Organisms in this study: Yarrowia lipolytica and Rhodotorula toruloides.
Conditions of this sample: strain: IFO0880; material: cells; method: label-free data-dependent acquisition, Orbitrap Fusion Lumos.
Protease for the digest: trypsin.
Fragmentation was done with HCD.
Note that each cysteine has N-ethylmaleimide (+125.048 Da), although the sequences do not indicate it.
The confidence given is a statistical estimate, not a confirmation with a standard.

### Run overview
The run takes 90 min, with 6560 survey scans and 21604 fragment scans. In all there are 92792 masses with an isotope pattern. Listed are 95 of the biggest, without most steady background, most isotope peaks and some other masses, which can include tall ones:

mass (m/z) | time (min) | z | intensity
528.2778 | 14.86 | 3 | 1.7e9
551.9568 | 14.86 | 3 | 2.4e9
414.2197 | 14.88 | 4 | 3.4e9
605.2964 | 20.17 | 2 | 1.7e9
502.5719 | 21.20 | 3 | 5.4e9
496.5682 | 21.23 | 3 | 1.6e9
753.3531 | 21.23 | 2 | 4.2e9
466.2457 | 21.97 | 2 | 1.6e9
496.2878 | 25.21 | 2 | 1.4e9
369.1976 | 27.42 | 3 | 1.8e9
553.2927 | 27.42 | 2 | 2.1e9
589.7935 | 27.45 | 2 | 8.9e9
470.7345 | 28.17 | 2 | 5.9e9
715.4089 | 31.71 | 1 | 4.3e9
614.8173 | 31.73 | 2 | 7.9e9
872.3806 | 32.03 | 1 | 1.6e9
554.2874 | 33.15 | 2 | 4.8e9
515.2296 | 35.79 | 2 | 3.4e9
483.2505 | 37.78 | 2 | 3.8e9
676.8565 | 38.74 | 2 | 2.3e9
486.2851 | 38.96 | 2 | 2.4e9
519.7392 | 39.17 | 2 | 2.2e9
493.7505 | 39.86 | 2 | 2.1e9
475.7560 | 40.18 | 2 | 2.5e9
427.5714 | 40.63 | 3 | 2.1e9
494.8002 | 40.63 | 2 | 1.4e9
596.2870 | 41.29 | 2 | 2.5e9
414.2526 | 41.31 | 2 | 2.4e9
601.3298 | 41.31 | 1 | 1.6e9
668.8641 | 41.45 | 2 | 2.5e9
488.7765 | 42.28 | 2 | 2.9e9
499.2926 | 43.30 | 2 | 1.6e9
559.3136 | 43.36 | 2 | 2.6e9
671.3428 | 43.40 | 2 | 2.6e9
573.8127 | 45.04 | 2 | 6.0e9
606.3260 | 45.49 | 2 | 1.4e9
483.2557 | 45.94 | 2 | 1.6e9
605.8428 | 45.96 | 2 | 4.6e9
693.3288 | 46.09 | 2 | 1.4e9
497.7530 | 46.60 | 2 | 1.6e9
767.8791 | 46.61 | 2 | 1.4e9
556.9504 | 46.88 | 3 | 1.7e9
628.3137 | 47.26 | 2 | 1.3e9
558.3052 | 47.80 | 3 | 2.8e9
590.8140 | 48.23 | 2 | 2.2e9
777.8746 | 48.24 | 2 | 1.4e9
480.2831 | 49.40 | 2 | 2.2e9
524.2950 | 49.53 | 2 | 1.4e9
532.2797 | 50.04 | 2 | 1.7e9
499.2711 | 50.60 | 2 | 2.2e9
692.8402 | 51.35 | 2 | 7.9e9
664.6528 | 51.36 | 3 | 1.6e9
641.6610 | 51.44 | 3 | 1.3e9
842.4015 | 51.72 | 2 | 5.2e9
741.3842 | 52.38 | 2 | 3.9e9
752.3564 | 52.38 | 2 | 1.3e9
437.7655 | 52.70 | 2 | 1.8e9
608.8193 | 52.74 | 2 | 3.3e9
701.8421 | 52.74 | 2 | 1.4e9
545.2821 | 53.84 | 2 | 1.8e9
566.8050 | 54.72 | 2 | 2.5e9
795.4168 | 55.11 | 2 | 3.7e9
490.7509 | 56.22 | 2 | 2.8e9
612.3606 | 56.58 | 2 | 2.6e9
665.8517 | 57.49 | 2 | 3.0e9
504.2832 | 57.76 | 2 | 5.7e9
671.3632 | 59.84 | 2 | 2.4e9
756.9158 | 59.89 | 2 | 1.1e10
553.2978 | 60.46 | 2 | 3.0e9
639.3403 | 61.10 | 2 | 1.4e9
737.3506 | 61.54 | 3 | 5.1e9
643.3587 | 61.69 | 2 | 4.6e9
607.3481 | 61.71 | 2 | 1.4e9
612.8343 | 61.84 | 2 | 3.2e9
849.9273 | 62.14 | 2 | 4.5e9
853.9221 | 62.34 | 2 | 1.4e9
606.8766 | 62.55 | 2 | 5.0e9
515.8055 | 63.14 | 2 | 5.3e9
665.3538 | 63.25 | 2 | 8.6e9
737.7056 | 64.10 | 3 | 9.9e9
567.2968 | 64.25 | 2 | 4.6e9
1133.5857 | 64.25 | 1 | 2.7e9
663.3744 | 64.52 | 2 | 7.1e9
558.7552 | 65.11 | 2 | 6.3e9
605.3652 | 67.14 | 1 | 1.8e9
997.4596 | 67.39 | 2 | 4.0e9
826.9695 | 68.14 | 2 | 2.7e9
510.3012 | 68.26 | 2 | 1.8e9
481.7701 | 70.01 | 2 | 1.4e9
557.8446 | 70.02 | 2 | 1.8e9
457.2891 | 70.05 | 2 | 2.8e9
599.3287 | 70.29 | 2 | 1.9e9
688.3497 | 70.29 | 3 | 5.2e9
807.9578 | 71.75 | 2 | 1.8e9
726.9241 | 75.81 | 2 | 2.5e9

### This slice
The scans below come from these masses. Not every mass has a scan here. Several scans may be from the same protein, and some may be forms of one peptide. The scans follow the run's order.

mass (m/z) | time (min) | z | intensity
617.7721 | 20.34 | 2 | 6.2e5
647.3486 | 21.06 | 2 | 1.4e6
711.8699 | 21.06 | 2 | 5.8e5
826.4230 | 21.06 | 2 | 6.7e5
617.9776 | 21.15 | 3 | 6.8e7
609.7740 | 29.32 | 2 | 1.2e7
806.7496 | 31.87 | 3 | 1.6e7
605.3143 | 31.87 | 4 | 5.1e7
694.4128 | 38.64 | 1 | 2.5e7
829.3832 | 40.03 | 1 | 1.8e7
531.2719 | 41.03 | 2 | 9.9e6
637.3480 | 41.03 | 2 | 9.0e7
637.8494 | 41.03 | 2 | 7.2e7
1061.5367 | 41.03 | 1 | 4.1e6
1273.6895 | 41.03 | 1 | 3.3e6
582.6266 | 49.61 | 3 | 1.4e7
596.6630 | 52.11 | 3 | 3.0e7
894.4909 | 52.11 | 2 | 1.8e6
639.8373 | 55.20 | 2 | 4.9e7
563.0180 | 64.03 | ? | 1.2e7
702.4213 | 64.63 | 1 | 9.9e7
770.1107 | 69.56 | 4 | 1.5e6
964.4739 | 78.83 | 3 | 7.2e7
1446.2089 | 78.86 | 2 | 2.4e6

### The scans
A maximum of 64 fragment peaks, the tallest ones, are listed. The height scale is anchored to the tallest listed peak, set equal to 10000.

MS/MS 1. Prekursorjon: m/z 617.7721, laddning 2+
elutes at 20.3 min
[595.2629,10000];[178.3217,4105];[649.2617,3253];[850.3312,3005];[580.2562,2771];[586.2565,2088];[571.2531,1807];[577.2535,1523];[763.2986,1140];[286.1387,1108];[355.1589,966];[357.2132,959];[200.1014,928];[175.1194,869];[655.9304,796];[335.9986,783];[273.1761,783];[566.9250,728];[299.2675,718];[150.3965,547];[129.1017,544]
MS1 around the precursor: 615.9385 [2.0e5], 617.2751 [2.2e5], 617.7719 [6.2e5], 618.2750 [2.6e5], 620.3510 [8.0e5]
Plausible peptides:
1. VADVSNPDDM[Oxidation]R (0.99)
From: Short-chain dehydrogenase (FGENESH: predicted gene_3.544, A0A0K3CC86)
Fragment matches:
| m/z | ion |
|---|---|
| 175.1194 | y1 |
| 286.1387 | b3 |
| 649.2617 | y5 |
| 763.2986 | y6 |
| 850.3312 | y7 |

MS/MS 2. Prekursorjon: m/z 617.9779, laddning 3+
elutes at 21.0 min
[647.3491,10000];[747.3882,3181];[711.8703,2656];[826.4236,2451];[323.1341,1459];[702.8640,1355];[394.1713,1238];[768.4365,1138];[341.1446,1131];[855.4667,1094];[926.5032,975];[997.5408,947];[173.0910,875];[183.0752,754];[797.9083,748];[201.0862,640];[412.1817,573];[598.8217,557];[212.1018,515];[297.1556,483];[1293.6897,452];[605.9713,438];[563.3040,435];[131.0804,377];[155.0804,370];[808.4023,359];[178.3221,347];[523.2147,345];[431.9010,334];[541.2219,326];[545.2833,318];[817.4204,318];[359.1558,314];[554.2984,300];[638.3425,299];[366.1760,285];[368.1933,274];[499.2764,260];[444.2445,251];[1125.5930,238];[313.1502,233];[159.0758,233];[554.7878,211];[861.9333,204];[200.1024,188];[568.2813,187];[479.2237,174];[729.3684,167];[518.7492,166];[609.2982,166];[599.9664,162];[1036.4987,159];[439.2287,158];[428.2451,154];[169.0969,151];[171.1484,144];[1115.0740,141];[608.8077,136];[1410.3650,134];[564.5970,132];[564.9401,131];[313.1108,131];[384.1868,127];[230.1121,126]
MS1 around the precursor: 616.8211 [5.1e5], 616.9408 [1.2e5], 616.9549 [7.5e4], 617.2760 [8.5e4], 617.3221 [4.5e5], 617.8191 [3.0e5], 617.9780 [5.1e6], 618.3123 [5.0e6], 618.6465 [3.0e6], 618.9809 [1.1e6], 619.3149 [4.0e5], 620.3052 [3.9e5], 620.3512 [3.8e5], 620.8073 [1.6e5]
Plausible peptides:
1. EAGTAEPAQAASPARPAEK (0.99)
From: rRNA-processing protein EFG1 (AAT19DRAFT_16781, A0A2T0A4B6)
Fragment matches:
| m/z | ion |
|---|---|
| 131.0804 | internal GT-CO |
| 159.0758 | internal GT |
| 169.0969 | internal PA |
| 173.0910 | a2 |
| 183.0752 | b2-H2O |
| 200.1024 | internal AQ |
| 201.0862 | b2 |
| 230.1121 | a3 |
| 297.1556 | internal PAQ |
| 341.1446 | b4-H2O |
| 359.1558 | b4 |
| 368.1933 | internal PAQA |
| 412.1817 | b5-H2O |
| 439.2287 | internal PAQAA |
| 444.2445 | y4 |
| 499.2764 | y10²⁺ |
| 541.2219 | b6-H2O |
| 554.2984 | y11-H2O²⁺ |
| 554.7878 | y11-NH3²⁺ |
| 563.3040 | y11²⁺ |
| 598.8217 | y12²⁺ |
| 638.3425 | y13-H2O²⁺ |
| 647.3491 | y13²⁺ |
| 702.8640 | y14-H2O²⁺ |
| 711.8703 | y14²⁺ |
| 747.3882 | y15²⁺ |
| 768.4365 | y7 |
| 797.9083 | y16²⁺ |
| 817.4204 | y17-H2O²⁺ |
| 826.4236 | y17²⁺ |
| 855.4667 | y8 |
| 861.9333 | y18²⁺ |
| 926.5032 | y9 |
| 997.5408 | y10 |
| 1125.5930 | y11 |
| 1293.6897 | y13 |

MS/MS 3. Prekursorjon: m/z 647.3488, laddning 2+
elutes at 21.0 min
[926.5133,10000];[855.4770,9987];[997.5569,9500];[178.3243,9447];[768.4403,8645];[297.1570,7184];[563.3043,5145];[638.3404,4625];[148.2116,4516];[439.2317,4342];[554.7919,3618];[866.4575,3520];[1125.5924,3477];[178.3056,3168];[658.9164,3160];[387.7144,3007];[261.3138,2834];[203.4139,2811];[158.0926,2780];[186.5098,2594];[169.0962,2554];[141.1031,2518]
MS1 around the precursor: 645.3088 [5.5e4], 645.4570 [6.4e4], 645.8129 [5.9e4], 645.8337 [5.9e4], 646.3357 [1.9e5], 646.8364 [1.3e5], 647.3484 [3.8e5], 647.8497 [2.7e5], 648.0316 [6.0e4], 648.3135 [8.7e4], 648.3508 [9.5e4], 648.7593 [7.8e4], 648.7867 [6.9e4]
Compared with scan 2, the neutral mass is about 558.23 Da lighter. Shared peaks include that scan's y7, y8, y9, y10, y11 and y11²⁺.
Plausible peptides:
1. PAQAASPARPAEK (0.90)
From: rRNA-processing protein EFG1 (AAT19DRAFT_16781, A0A2T0A4B6)
Fragment matches:
| m/z | ion |
|---|---|
| 141.1031 | a2 |
| 169.0962 | b2 |
| 297.1570 | b3 |
| 439.2317 | b5 |
| 554.7919 | y11-NH3²⁺ |
| 563.3043 | y11²⁺ |
| 638.3404 | precursor-H2O²⁺ |
| 768.4403 | y7 |
| 855.4770 | y8 |
| 926.5133 | y9 |
| 997.5569 | y10 |
| 1125.5924 | y11 |

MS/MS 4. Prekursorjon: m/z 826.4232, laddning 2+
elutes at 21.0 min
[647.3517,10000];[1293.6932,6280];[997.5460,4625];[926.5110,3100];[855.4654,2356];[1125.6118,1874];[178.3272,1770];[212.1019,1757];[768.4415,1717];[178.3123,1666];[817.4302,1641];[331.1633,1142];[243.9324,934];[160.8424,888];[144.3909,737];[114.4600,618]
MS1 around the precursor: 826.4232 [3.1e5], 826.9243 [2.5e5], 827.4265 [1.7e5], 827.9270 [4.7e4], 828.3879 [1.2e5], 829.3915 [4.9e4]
Relative to scan 2, the neutral mass is about 200.08 Da lighter. Recurring here: scan 2's y7, y8, y9, y10, y11, y13 and y13²⁺.
Plausible peptides:
1. GTAEPAQAASPARPAEK (0.90)
From: rRNA-processing protein EFG1 (AAT19DRAFT_16781, A0A2T0A4B6)
Fragment matches:
| m/z | ion |
|---|---|
| 212.1019 | b3-H2O |
| 647.3517 | y13²⁺ |
| 768.4415 | y7 |
| 817.4302 | precursor-H2O²⁺ |
| 855.4654 | y8 |
| 926.5110 | y9 |
| 997.5460 | y10 |
| 1125.6118 | y11 |
| 1293.6932 | y13 |

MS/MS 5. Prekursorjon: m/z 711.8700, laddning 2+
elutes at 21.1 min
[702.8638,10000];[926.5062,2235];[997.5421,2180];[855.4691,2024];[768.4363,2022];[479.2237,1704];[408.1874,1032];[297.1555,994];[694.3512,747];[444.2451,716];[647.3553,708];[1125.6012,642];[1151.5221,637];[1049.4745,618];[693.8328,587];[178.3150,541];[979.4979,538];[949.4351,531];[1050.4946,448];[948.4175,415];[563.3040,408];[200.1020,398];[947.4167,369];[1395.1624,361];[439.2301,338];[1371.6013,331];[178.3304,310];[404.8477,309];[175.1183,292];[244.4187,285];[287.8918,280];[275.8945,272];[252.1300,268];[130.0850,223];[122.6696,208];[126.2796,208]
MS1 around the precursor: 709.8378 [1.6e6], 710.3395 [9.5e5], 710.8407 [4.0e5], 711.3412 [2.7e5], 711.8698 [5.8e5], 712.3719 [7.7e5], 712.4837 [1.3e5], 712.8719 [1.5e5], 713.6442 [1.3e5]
Against scan 3, the neutral mass is about 129.04 Da heavier. The two peak together, so the shorter may have broken off the longer in the ion source. Shared peaks include scan 3's y7, y8, y9, y10, y11 and y11²⁺.
Plausible peptides:
1. EPAQAASPARPAEK (0.99)
From: rRNA-processing protein EFG1 (AAT19DRAFT_16781, A0A2T0A4B6)
Fragment matches:
| m/z | ion |
|---|---|
| 130.0850 | y1-NH3 |
| 200.1020 | internal AQ |
| 297.1555 | internal PAQ |
| 408.1874 | b4-H2O |
| 439.2301 | internal PAQAA |
| 444.2451 | y4 |
| 479.2237 | b5-H2O |
| 563.3040 | y11²⁺ |
| 647.3553 | y13²⁺ |
| 702.8638 | precursor-H2O²⁺ |
| 768.4363 | y7 |
| 855.4691 | y8 |
| 926.5062 | y9 |
| 979.4979 | b10 |
| 997.5421 | y10 |
| 1125.6012 | y11 |

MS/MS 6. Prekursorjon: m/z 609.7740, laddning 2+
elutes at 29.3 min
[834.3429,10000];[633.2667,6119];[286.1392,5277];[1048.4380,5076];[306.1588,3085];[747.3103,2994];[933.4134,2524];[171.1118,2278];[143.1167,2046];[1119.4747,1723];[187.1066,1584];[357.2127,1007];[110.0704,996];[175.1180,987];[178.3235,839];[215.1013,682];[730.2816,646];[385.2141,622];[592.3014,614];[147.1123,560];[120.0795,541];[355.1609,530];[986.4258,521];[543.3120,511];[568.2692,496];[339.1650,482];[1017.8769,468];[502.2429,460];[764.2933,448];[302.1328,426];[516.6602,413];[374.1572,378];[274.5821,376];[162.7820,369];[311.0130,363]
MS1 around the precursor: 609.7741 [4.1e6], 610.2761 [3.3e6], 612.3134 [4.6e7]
Relative to scan 1, this peptide measures about 16.00 Da lighter. The peaks in common include scan 1's b3 and y1. Shifted by that mass: scan 1's y5 to 633.2667, y6 to 747.3103, y7 to 834.3429.
Plausible peptides:
1. VADVSNPDDMR (0.99)
From: Short-chain dehydrogenase (FGENESH: predicted gene_3.544, A0A0K3CC86)
Fragment matches:
| m/z | ion |
|---|---|
| 143.1167 | a2 |
| 171.1118 | b2 |
| 175.1180 | y1 |
| 187.1066 | internal VS |
| 215.1013 | internal DV |
| 286.1392 | b3 |
| 302.1328 | internal DVS |
| 306.1588 | y2 |
| 357.2127 | a4 |
| 374.1572 | y6²⁺ |
| 385.2141 | b4 |
| 568.2692 | b6-H2O |
| 633.2667 | y5 |
| 730.2816 | y6-NH3 |
| 747.3103 | y6 |
| 834.3429 | y7 |
| 933.4134 | y8 |
| 1048.4380 | y9 |
| 1119.4747 | y10 |

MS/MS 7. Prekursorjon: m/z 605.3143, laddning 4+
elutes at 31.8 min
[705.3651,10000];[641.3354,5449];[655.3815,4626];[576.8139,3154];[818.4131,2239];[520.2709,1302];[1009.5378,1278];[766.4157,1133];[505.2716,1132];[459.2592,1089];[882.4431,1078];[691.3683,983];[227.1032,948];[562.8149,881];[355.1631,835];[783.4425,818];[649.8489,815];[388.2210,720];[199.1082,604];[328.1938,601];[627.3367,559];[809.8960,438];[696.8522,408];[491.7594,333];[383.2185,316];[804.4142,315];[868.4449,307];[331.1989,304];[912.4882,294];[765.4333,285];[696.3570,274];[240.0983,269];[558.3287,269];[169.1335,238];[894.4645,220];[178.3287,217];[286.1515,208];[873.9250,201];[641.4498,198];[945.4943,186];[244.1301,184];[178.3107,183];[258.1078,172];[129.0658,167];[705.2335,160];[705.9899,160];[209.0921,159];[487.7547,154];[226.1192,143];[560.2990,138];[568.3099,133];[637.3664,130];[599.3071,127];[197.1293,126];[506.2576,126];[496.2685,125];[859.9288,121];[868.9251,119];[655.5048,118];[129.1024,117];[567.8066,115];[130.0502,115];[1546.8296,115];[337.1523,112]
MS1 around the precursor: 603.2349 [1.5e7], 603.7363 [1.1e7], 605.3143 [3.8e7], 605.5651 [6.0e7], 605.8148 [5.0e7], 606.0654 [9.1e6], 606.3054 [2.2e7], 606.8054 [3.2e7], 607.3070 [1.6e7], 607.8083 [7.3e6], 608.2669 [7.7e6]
Plausible peptides:
1. REQRPVSEGIEQPEQPVAGPSK (0.99)
From: Phosphatidylserine decarboxylase proenzyme 1, mitochondrial (PSD1, A0A061BR56)
Fragment matches:
| m/z | ion |
|---|---|
| 129.0658 | internal AG |
| 129.1024 | y1-H2O |
| 169.1335 | internal PV-CO |
| 197.1293 | internal PV |
| 199.1082 | internal PE-CO |
| 209.0921 | internal PE-H2O |
| 226.1192 | internal QP |
| 227.1032 | internal PE |
| 240.0983 | internal EQ-H2O |
| 258.1078 | internal EQ |
| 286.1515 | b2 |
| 328.1938 | y7²⁺ |
| 331.1989 | y3 |
| 337.1523 | internal EQP-H2O |
| 355.1631 | internal EQP |
| 383.2185 | y8-H2O²⁺ |
| 388.2210 | y4 |
| 459.2592 | y5 |
| 491.7594 | b8²⁺ |
| 496.2685 | y10-H2O²⁺ |
| 505.2716 | y10²⁺ |
| 520.2709 | b9²⁺ |
| 558.3287 | y6 |
| 560.2990 | y11-H2O²⁺ |
| 567.8066 | b10-H2O²⁺ |
| 568.3099 | b10-H2O²⁺ isotope |
| 576.8139 | b10²⁺ |
| 637.3664 | y7-H2O |
| 641.3354 | b11²⁺ |
| 655.3815 | y7 |
| 696.3570 | b12-H2O²⁺ |
| 696.8522 | b12-NH3²⁺ |
| 705.3651 | b12²⁺ |
| 765.4333 | y8-H2O |
| 766.4157 | y8-NH3 |
| 783.4425 | y8 |
| 809.8960 | b14-NH3²⁺ |
| 818.4131 | b14²⁺ |
| 873.9250 | b15-NH3²⁺ |
| 882.4431 | b15²⁺ |
| 912.4882 | y9 |
| 1009.5378 | y10 |

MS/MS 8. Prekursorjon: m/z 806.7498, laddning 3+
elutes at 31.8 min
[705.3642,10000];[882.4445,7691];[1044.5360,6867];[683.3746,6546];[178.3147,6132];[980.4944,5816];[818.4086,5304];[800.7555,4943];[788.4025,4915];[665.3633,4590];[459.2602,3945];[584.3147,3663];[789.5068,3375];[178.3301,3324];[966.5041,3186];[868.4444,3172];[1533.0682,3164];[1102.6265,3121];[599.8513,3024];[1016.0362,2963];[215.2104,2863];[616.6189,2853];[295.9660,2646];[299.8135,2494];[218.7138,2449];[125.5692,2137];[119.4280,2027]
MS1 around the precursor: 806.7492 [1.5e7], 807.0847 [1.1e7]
Same neutral mass as scan 7, in a different charge state and at about the same time. Recurring here: that scan's b12²⁺, b14²⁺, b15²⁺ and y5.
Plausible peptides:
1. REQRPVSEGIEQPEQPVAGPSK (0.90)
From: Phosphatidylserine decarboxylase proenzyme 1, mitochondrial (PSD1, A0A061BR56)
Fragment matches:
| m/z | ion |
|---|---|
| 459.2602 | y5 |
| 705.3642 | b12²⁺ |
| 800.7555 | precursor-H2O³⁺ |
| 818.4086 | b14²⁺ |
| 882.4445 | b15²⁺ |
| 980.4944 | b17²⁺ |
| 1016.0362 | b18²⁺ |
| 1044.5360 | b19²⁺ |

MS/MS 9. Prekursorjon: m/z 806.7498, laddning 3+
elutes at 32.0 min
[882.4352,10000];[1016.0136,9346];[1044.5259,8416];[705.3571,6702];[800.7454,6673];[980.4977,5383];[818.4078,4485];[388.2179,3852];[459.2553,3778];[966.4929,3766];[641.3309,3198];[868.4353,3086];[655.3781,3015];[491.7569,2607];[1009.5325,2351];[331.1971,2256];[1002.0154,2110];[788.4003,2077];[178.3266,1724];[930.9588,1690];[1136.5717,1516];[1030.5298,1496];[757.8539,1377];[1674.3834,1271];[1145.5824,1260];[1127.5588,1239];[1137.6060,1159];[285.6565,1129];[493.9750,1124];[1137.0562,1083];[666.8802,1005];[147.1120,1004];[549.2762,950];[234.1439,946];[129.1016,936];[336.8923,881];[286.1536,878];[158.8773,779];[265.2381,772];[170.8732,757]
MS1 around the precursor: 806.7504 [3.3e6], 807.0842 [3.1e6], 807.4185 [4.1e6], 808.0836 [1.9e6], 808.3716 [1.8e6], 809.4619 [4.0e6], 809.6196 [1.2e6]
The same precursor as scan 8 and at about the same time. The peaks in common include that scan's b12²⁺, b14²⁺, b15²⁺, b17²⁺, b18²⁺, b19²⁺ and y5.
Plausible peptides:
1. REQRPVSEGIEQPEQPVAGPSK (0.99)
From: Phosphatidylserine decarboxylase proenzyme 1, mitochondrial (PSD1, A0A061BR56)
Fragment matches:
| m/z | ion |
|---|---|
| 129.1016 | y1-H2O |
| 147.1120 | y1 |
| 234.1439 | y2 |
| 285.6565 | b4²⁺ |
| 286.1536 | b2 |
| 331.1971 | y3 |
| 388.2179 | y4 |
| 459.2553 | y5 |
| 491.7569 | b8²⁺ |
| 641.3309 | b11²⁺ |
| 655.3781 | y7 |
| 705.3571 | b12²⁺ |
| 800.7454 | precursor-H2O³⁺ |
| 818.4078 | b14²⁺ |
| 882.4352 | b15²⁺ |
| 930.9588 | b16²⁺ |
| 980.4977 | b17²⁺ |
| 1009.5325 | y10 |
| 1016.0136 | b18²⁺ |
| 1044.5259 | b19²⁺ |
| 1127.5588 | b21-H2O²⁺ |
| 1136.5717 | b21²⁺ |

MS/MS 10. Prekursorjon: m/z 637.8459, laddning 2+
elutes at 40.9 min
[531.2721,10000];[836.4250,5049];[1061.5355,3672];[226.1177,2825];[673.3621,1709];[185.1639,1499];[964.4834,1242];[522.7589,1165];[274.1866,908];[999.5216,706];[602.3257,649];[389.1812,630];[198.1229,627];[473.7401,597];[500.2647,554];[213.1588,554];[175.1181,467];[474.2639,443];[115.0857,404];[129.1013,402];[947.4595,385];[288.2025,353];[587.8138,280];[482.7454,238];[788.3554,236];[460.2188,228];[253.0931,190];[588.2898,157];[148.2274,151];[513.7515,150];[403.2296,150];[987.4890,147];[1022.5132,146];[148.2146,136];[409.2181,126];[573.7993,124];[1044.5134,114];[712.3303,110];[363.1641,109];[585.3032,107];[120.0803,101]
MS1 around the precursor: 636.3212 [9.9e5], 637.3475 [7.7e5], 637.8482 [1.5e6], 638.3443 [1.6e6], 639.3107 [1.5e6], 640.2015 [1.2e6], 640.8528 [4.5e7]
Plausible peptides:
1. VLPQYAQAEVR as its M+1 isotope (0.90)
From: Putative GAMM1 protein (FGENESH: predicted gene_11.247, A0A0K3CN47)
Fragment matches:
| m/z | ion |
|---|---|
| 175.1181 | y1 |
| 185.1639 | a2 |
| 198.1229 | internal PQ-CO |
| 213.1588 | b2 |
| 226.1177 | internal PQ |
| 274.1866 | y2 |
| 363.1641 | internal QYA |
| 389.1812 | internal PQY |
| 403.2296 | y3 |
| 460.2188 | internal PQYA |
| 473.7401 | y8-H2O²⁺ |
| 474.2639 | y4 |
| 482.7454 | y8²⁺ |
| 522.7589 | y9-NH3²⁺ |
| 531.2721 | y9²⁺ |
| 585.3032 | y5-NH3 |
| 587.8138 | y10²⁺ |
| 602.3257 | y5 |
| 673.3621 | y6 |
| 836.4250 | y7 |
| 947.4595 | y8-NH3 |
| 964.4834 | y8 |
| 1044.5134 | y9-NH3 |
| 1061.5355 | y9 |

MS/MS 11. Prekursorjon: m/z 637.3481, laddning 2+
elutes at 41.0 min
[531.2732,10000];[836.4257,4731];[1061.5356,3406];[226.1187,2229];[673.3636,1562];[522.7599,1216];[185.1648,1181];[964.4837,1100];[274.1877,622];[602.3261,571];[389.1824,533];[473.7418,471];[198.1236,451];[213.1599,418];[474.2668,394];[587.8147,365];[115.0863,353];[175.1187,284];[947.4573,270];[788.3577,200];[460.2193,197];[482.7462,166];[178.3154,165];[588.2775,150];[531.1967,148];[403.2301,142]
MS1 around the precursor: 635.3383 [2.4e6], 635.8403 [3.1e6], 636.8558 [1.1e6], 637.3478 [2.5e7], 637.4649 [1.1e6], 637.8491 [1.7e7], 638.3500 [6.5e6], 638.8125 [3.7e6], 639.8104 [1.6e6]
Plausible peptides:
1. VLPQYAQAEVR (0.99)
From: Putative GAMM1 protein (FGENESH: predicted gene_11.247, A0A0K3CN47)
Fragment matches:
| m/z | ion |
|---|---|
| 175.1187 | y1 |
| 185.1648 | a2 |
| 198.1236 | internal PQ-CO |
| 213.1599 | b2 |
| 226.1187 | internal PQ |
| 274.1877 | y2 |
| 389.1824 | internal PQY |
| 403.2301 | y3 |
| 460.2193 | internal PQYA |
| 473.7418 | y8-H2O²⁺ |
| 474.2668 | y4 |
| 482.7462 | y8²⁺ |
| 522.7599 | y9-NH3²⁺ |
| 531.2732 | y9²⁺ |
| 587.8147 | y10²⁺ |
| 588.2775 | internal PQYAQ |
| 602.3261 | y5 |
| 673.3636 | y6 |
| 836.4257 | y7 |
| 947.4573 | y8-NH3 |
| 964.4837 | y8 |
| 1061.5356 | y9 |

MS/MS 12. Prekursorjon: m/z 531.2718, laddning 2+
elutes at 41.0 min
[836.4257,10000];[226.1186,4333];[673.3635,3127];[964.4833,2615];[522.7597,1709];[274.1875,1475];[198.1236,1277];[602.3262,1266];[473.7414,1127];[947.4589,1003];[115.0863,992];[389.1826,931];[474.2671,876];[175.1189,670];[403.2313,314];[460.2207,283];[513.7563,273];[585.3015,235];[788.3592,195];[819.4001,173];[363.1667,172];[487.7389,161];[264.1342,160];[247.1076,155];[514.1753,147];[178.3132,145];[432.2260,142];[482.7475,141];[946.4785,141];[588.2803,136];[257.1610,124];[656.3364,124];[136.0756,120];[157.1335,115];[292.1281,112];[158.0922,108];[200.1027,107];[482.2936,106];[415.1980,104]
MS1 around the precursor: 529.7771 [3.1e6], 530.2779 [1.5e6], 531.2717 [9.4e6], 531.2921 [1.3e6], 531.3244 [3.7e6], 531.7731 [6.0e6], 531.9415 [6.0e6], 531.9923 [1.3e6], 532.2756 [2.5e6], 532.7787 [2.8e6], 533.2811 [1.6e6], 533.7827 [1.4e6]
Relative to scan 11, the neutral mass is about 212.15 Da lighter. The two peak together, so the shorter may have broken off the longer in the ion source. The peaks in common include scan 11's y2, y3, y4, y5, y6, y7, y8 and y8²⁺.
Plausible peptides:
1. PQYAQAEVR (0.99)
From: Putative GAMM1 protein (FGENESH: predicted gene_11.247, A0A0K3CN47)
Fragment matches:
| m/z | ion |
|---|---|
| 136.0756 | Imm-Y |
| 158.0922 | y1-NH3 |
| 175.1189 | y1 |
| 198.1236 | a2 |
| 200.1027 | internal AQ |
| 226.1186 | b2 |
| 257.1610 | y2-NH3 |
| 264.1342 | internal QY-CO |
| 274.1875 | y2 |
| 292.1281 | internal QY |
| 363.1667 | internal QYA |
| 389.1826 | b3 |
| 403.2313 | y3 |
| 432.2260 | a4 |
| 460.2207 | b4 |
| 473.7414 | y8-H2O²⁺ |
| 474.2671 | y4 |
| 482.7475 | y8²⁺ |
| 522.7597 | precursor-NH3²⁺ |
| 585.3015 | y5-NH3 |
| 588.2803 | b5 |
| 602.3262 | y5 |
| 656.3364 | y6-NH3 |
| 673.3635 | y6 |
| 788.3592 | b7 |
| 819.4001 | y7-NH3 |
| 836.4257 | y7 |
| 946.4785 | y8-H2O |
| 947.4589 | y8-NH3 |
| 964.4833 | y8 |

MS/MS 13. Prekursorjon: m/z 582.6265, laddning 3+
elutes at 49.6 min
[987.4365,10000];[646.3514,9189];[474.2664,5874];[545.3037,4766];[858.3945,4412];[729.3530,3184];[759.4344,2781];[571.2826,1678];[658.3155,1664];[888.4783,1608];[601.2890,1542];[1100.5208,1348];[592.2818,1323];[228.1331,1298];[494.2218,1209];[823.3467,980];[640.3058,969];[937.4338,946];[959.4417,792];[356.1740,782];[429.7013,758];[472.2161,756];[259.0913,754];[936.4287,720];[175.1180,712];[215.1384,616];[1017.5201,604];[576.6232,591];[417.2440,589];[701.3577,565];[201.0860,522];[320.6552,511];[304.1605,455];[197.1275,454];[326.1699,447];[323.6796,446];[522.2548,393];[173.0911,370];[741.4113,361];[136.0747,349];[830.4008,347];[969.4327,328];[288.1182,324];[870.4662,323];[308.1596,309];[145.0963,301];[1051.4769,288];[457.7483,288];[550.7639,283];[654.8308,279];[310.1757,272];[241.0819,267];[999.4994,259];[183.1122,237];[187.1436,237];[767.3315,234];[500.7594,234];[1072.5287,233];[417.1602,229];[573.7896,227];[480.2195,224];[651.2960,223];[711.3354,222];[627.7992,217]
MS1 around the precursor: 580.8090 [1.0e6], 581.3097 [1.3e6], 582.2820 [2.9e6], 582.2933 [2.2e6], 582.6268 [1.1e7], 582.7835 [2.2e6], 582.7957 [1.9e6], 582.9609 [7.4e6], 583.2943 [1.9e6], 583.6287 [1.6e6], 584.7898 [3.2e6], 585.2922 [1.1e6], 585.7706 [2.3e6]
Plausible peptides:
1. RGEEVSAEEITAGIER (0.99)
From: Uncharacterized protein (AAT19DRAFT_12019, A0A2T0AF08)
Fragment matches:
| m/z | ion |
|---|---|
| 145.0963 | internal TA-CO |
| 173.0911 | internal TA |
| 175.1180 | y1 |
| 187.1436 | internal IT-CO |
| 197.1275 | internal IT-H2O |
| 201.0860 | internal AE |
| 215.1384 | internal IT |
| 241.0819 | internal EE-H2O |
| 259.0913 | internal EE |
| 288.1182 | internal SAE |
| 304.1605 | y2 |
| 320.6552 | b6-H2O²⁺ |
| 323.6796 | y6²⁺ |
| 356.1740 | b7-H2O²⁺ |
| 417.1602 | internal SAEE |
| 417.2440 | y3 |
| 429.7013 | b8²⁺ |
| 472.2161 | b4 |
| 474.2664 | y4 |
| 494.2218 | b9²⁺ |
| 545.3037 | y5 |
| 550.7639 | b10²⁺ |
| 571.2826 | b5 |
| 576.6232 | precursor-H2O³⁺ |
| 592.2818 | b11-H2O²⁺ |
| 601.2890 | b11²⁺ |
| 627.7992 | b12-H2O²⁺ |
| 640.3058 | b6-H2O |
| 646.3514 | y6 |
| 658.3155 | b6 |
| 701.3577 | a7 |
| 711.3354 | b7-H2O |
| 729.3530 | b7 |
| 759.4344 | y7 |
| 830.4008 | a8 |
| 858.3945 | b8 |
| 870.4662 | y8-H2O |
| 888.4783 | y8 |
| 959.4417 | a9 |
| 969.4327 | b9-H2O |
| 987.4365 | b9 |
| 1017.5201 | y9 |
| 1072.5287 | a10 |
| 1100.5208 | b10 |

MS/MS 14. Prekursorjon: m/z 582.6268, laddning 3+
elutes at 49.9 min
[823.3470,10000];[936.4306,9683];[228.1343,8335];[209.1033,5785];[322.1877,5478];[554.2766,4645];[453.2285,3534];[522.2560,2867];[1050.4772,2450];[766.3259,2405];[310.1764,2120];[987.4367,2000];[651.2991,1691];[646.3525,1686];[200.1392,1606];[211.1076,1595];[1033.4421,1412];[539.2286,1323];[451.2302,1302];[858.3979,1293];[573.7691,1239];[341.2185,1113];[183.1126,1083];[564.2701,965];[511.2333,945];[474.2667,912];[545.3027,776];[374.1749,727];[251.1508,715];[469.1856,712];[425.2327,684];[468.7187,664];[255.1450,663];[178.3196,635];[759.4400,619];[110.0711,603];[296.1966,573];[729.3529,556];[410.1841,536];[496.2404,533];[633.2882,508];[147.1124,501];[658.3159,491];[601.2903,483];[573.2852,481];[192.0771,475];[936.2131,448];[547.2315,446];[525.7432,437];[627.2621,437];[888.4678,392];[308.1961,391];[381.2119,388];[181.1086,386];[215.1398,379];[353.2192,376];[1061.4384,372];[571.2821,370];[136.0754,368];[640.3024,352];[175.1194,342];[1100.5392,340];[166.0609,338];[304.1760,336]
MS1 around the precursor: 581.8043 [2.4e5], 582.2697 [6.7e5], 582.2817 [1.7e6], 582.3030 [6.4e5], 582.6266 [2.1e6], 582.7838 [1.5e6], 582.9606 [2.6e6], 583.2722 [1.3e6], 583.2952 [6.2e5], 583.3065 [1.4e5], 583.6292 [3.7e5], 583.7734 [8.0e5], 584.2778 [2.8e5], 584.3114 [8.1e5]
Same precursor as scan 13 and at about the same time. Shared peaks include scan 13's b10, b11²⁺, y1, y4, y5, y6, y7 and y8.
Plausible peptides:
1. RGEEVSAEEITAGIER (0.90)
From: Uncharacterized protein (AAT19DRAFT_12019, A0A2T0AF08)
Fragment matches:
| m/z | ion |
|---|---|
| 175.1194 | y1 |
| 474.2667 | y4 |
| 545.3027 | y5 |
| 571.2821 | b5 |
| 601.2903 | b11²⁺ |
| 640.3024 | b6-H2O |
| 646.3525 | y6 |
| 658.3159 | b6 |
| 729.3529 | b7 |
| 759.4400 | y7 |
| 858.3979 | b8 |
| 888.4678 | y8 |
| 987.4367 | b9 |
| 1100.5392 | b10 |

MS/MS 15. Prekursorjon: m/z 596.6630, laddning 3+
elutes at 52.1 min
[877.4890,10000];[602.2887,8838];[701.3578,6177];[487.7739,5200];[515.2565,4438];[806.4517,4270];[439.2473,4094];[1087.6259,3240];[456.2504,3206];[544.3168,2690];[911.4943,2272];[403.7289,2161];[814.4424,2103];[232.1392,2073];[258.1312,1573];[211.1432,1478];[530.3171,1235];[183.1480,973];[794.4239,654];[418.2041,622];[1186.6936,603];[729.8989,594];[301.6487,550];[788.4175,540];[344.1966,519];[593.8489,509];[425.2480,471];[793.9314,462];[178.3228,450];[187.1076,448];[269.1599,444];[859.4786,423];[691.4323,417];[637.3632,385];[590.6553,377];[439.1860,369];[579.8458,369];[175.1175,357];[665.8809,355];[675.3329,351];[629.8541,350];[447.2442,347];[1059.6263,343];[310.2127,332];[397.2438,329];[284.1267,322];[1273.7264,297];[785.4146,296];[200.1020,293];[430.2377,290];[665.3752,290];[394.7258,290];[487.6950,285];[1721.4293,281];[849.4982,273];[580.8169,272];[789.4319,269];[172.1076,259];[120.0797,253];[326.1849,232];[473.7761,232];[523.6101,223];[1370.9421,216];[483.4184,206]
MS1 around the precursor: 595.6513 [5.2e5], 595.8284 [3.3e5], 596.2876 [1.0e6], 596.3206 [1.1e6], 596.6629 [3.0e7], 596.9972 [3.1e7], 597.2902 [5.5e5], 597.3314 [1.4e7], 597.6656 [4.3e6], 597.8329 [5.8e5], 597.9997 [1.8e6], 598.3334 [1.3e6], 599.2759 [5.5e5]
Plausible peptides:
1. PGVRPIADAPLVSPADGR (0.99)
From: Phosphatidylserine decarboxylase proenzyme 1, mitochondrial (PSD1, A0A061BR56)
Fragment matches:
| m/z | ion |
|---|---|
| 175.1175 | y1 |
| 183.1480 | internal PI-CO |
| 187.1076 | internal VS |
| 211.1432 | internal PI |
| 232.1392 | y2 |
| 258.1312 | y5²⁺ |
| 301.6487 | y6²⁺ |
| 310.2127 | internal PLV |
| 394.7258 | b8-H2O²⁺ |
| 397.2438 | internal PLVS |
| 403.7289 | b8²⁺ |
| 418.2041 | y4 |
| 430.2377 | b9-H2O²⁺ |
| 439.2473 | b9²⁺ |
| 447.2442 | y9-H2O²⁺ |
| 456.2504 | y9²⁺ |
| 487.7739 | b10²⁺ |
| 515.2565 | y5 |
| 544.3168 | b11²⁺ |
| 590.6553 | precursor-H2O³⁺ |
| 593.8489 | b12²⁺ |
| 602.2887 | y6 |
| 637.3632 | b13²⁺ |
| 701.3578 | y7 |
| 789.4319 | b8-NH3 |
| 806.4517 | b8 |
| 814.4424 | y8 |
| 849.4982 | a9 |
| 859.4786 | b9-H2O |
| 877.4890 | b9 |
| 911.4943 | y9 |
| 1059.6263 | a11 |
| 1087.6259 | b11 |
| 1186.6936 | b12 |
| 1273.7264 | b13 |

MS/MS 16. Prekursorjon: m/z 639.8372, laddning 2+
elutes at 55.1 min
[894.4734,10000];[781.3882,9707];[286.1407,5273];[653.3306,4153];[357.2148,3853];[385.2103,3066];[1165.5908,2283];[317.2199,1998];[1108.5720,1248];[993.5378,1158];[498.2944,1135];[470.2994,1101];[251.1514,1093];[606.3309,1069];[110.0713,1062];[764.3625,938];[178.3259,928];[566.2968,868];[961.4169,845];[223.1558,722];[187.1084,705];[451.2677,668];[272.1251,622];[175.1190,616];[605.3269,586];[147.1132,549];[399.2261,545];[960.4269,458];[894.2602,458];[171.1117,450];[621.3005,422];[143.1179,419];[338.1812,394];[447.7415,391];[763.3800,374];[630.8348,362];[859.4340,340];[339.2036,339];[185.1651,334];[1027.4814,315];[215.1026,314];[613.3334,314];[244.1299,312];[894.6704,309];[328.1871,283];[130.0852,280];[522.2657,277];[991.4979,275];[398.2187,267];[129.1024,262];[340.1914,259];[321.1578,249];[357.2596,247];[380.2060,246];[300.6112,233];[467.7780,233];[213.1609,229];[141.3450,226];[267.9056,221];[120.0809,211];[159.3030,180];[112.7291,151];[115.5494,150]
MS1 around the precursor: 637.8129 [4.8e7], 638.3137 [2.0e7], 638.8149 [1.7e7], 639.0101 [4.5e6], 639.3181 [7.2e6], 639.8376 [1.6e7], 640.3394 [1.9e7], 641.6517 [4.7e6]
Plausible peptides:
1. LGDVIQSDLYR (0.99)
From: non-specific serine/threonine protein kinase (FGENESH: predicted gene_9.472, A0A0K3CLD7)
Fragment matches:
| m/z | ion |
|---|---|
| 143.1179 | a2 |
| 171.1117 | b2 |
| 175.1190 | y1 |
| 185.1651 | internal VI-CO |
| 187.1084 | internal DV-CO |
| 213.1609 | internal VI |
| 215.1026 | internal DV |
| 272.1251 | internal GDV |
| 286.1407 | b3 |
| 321.1578 | y2-NH3 |
| 328.1871 | internal DVI |
| 338.1812 | y2 |
| 357.2148 | a4 |
| 385.2103 | b4 |
| 447.7415 | y7²⁺ |
| 451.2677 | y3 |
| 470.2994 | a5 |
| 498.2944 | b5 |
| 566.2968 | y4 |
| 630.8348 | precursor-H2O²⁺ |
| 653.3306 | y5 |
| 763.3800 | y6-H2O |
| 764.3625 | y6-NH3 |
| 781.3882 | y6 |
| 894.4734 | y7 |
| 993.5378 | y8 |
| 1108.5720 | y9 |
| 1165.5908 | y10 |

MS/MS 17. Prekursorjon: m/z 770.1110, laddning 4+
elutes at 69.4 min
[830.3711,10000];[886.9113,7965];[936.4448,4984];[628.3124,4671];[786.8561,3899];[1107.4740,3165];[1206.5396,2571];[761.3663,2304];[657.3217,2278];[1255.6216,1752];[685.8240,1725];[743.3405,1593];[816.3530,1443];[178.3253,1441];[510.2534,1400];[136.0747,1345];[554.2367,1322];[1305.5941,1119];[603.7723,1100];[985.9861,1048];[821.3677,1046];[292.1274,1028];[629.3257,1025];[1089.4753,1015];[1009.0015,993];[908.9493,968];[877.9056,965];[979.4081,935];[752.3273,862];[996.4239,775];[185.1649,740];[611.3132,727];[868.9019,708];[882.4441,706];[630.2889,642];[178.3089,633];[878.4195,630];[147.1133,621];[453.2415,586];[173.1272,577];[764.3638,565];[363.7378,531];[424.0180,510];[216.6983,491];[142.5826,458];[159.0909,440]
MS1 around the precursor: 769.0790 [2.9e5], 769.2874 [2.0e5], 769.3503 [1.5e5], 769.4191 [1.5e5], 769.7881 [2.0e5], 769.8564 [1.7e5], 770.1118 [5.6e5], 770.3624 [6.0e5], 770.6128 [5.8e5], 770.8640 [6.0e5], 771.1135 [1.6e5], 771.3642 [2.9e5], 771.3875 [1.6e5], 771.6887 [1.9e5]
Plausible peptides:
1. VGTDWAGEYQVVLSSDDPEFGGHNRVDK (0.90)
From: 1,4-alpha-glucan-branching enzyme (FGENESH: predicted gene_2.602, A0A0K3CA92)
Fragment matches:
| m/z | ion |
|---|---|
| 136.0747 | Imm-Y |
| 147.1133 | y1 |
| 159.0909 | Imm-W |
| 292.1274 | internal YQ |
| 628.3124 | y11²⁺ |
| 630.2889 | b6 |
| 685.8240 | y12²⁺ |
| 743.3405 | y13²⁺ |
| 786.8561 | y14²⁺ |
| 816.3530 | b8 |
| 821.3677 | y15-H2O²⁺ |
| 830.3711 | y15²⁺ |
| 877.9056 | y16-H2O²⁺ |
| 882.4441 | y8 |
| 886.9113 | y16²⁺ |
| 936.4448 | y17²⁺ |
| 979.4081 | b9 |
| 985.9861 | y18²⁺ |
| 1089.4753 | b10-H2O |
| 1107.4740 | b10 |
| 1206.5396 | b11 |
| 1255.6216 | y11 |
| 1305.5941 | b12 |

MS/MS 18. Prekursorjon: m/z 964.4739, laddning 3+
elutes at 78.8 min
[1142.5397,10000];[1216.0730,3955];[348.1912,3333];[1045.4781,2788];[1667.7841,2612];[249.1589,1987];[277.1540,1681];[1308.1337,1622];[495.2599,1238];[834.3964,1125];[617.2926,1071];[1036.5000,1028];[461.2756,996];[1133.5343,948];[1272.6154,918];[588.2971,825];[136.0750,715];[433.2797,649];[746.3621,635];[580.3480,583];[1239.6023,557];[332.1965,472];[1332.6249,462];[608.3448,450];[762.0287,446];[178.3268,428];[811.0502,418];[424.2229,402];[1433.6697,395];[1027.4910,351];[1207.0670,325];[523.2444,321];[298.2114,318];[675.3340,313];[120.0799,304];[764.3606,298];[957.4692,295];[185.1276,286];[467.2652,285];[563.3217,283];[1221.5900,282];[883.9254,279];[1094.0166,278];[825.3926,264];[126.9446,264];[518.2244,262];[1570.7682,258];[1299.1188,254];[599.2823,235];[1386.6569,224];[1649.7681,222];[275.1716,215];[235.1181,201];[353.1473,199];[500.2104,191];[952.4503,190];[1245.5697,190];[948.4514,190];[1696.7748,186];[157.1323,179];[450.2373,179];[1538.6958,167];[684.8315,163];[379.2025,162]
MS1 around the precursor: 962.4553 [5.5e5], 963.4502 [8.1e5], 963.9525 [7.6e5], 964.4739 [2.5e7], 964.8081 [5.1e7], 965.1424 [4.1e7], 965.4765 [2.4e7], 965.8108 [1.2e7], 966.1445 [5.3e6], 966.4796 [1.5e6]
Plausible peptides:
1. YIALFPDGTFVPHTSSIPSDASPSEQK (0.99)
From: rRNA-processing protein EFG1 (AAT19DRAFT_16781, A0A2T0A4B6)
Fragment matches:
| m/z | ion |
|---|---|
| 120.0799 | Imm-F |
| 136.0750 | Imm-Y |
| 157.1323 | internal IA-CO |
| 185.1276 | internal IA |
| 235.1181 | internal PH |
| 249.1589 | a2 |
| 275.1716 | y2 |
| 277.1540 | b2 |
| 298.2114 | internal IAL |
| 332.1965 | internal ALF |
| 348.1912 | b3 |
| 433.2797 | a4 |
| 461.2756 | b4 |
| 518.2244 | internal PDGTF |
| 523.2444 | y10²⁺ |
| 580.3480 | a5 |
| 588.2971 | y5 |
| 608.3448 | b5 |
| 617.2926 | internal PDGTFV |
| 675.3340 | y6 |
| 746.3621 | y7 |
| 825.3926 | y16-H2O²⁺ |
| 834.3964 | y16²⁺ |
| 883.9254 | y17²⁺ |
| 948.4514 | y18-H2O²⁺ |
| 957.4692 | y18²⁺ |
| 1027.4910 | y20-H2O²⁺ |
| 1036.5000 | y20²⁺ |
| 1045.4781 | y10 |
| 1094.0166 | y21²⁺ |
| 1133.5343 | y22-H2O²⁺ |
| 1142.5397 | y22²⁺ |
| 1207.0670 | y23-H2O²⁺ |
| 1216.0730 | y23²⁺ |
| 1272.6154 | y24²⁺ |
| 1299.1188 | y25-H2O²⁺ |
| 1308.1337 | y25²⁺ |
| 1332.6249 | y13 |
| 1433.6697 | y14 |
| 1649.7681 | y16-H2O |
| 1667.7841 | y16 |

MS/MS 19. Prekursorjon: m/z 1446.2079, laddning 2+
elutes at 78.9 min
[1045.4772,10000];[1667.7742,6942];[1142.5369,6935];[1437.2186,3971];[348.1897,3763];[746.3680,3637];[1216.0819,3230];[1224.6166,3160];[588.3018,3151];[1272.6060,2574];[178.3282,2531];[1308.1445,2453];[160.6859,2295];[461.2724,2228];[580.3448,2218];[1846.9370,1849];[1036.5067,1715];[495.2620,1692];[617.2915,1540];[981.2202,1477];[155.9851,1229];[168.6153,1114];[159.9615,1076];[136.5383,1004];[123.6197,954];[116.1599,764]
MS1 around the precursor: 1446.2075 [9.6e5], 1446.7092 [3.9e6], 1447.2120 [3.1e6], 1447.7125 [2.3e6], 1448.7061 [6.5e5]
Same neutral mass as scan 18, in a different charge state and at about the same time. Recurring here: scan 18's y7, y10, y16, y20²⁺, y22²⁺, y23²⁺, y24²⁺ and y25²⁺.
Plausible peptides:
1. YIALFPDGTFVPHTSSIPSDASPSEQK (0.90)
From: rRNA-processing protein EFG1 (AAT19DRAFT_16781, A0A2T0A4B6)
Fragment matches:
| m/z | ion |
|---|---|
| 348.1897 | b3 |
| 461.2724 | b4 |
| 588.3018 | y5 |
| 617.2915 | internal PDGTFV |
| 746.3680 | y7 |
| 1036.5067 | y20²⁺ |
| 1045.4772 | y10 |
| 1142.5369 | y22²⁺ |
| 1216.0819 | y23²⁺ |
| 1224.6166 | b11 |
| 1272.6060 | y24²⁺ |
| 1308.1445 | y25²⁺ |
| 1437.2186 | precursor-H2O²⁺ |
| 1667.7742 | y16 |
| 1846.9370 | b17 |

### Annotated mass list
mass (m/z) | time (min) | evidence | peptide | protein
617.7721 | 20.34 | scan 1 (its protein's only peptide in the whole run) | VADVSNPDDM[Oxidation]R | Short-chain dehydrogenase (A0A0K3CC86) (rests on one peptide)
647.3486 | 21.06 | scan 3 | PAQAASPARPAEK | rRNA-processing protein EFG1 (A0A2T0A4B6)
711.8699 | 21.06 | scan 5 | EPAQAASPARPAEK | rRNA-processing protein EFG1 (A0A2T0A4B6)
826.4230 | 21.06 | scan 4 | GTAEPAQAASPARPAEK | rRNA-processing protein EFG1 (A0A2T0A4B6)
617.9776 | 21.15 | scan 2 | EAGTAEPAQAASPARPAEK | rRNA-processing protein EFG1 (A0A2T0A4B6)
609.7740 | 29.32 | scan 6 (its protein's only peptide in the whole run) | VADVSNPDDMR | Short-chain dehydrogenase (A0A0K3CC86) (rests on one peptide)
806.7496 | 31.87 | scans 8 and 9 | REQRPVSEGIEQPEQPVAGPSK | PSD1
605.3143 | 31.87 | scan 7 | REQRPVSEGIEQPEQPVAGPSK | PSD1
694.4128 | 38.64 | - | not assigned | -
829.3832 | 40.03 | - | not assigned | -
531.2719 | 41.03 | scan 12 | PQYAQAEVR | Putative GAMM1 protein (A0A0K3CN47)
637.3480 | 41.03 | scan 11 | VLPQYAQAEVR | Putative GAMM1 protein (A0A0K3CN47)
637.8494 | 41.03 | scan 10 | VLPQYAQAEVR as its M+1 isotope | Putative GAMM1 protein (A0A0K3CN47)
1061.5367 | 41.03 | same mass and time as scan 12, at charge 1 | PQYAQAEVR | Putative GAMM1 protein (A0A0K3CN47)
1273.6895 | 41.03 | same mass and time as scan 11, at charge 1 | VLPQYAQAEVR | Putative GAMM1 protein (A0A0K3CN47)
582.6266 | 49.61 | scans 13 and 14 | RGEEVSAEEITAGIER | Uncharacterized protein (A0A2T0AF08)
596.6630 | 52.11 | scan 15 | PGVRPIADAPLVSPADGR | PSD1
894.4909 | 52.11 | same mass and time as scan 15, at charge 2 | PGVRPIADAPLVSPADGR | PSD1
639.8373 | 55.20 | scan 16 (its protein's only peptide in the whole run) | LGDVIQSDLYR | non-specific serine/threonine protein kinase (A0A0K3CLD7) (rests on one peptide)
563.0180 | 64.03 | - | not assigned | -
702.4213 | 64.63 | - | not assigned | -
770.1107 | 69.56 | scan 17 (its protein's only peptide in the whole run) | VGTDWAGEYQVVLSSDDPEFGGHNRVDK | 1,4-alpha-glucan-branching enzyme (A0A0K3CA92) (rests on one peptide)
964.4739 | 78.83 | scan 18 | YIALFPDGTFVPHTSSIPSDASPSEQK | rRNA-processing protein EFG1 (A0A2T0A4B6)
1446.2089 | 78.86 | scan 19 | YIALFPDGTFVPHTSSIPSDASPSEQK | rRNA-processing protein EFG1 (A0A2T0A4B6)

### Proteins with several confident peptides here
- Scans 2, 3, 4, 5, 18 and 19: 5 peptides of rRNA-processing protein EFG1 (AAT19DRAFT_16781, A0A2T0A4B6). These scans cover residues 168-194 and 306-324 of its 351 residues.
- Scans 7, 8, 9 and 15: 2 peptides of Phosphatidylserine decarboxylase proenzyme 1, mitochondrial (PSD1, A0A061BR56). These scans cover residues 96-117 and 256-273 of its 565 residues.
- Scans 10, 11 and 12: 2 peptides of Putative GAMM1 protein (FGENESH: predicted gene_11.247, A0A0K3CN47). These scans cover residues 34-44 of its 337 residues.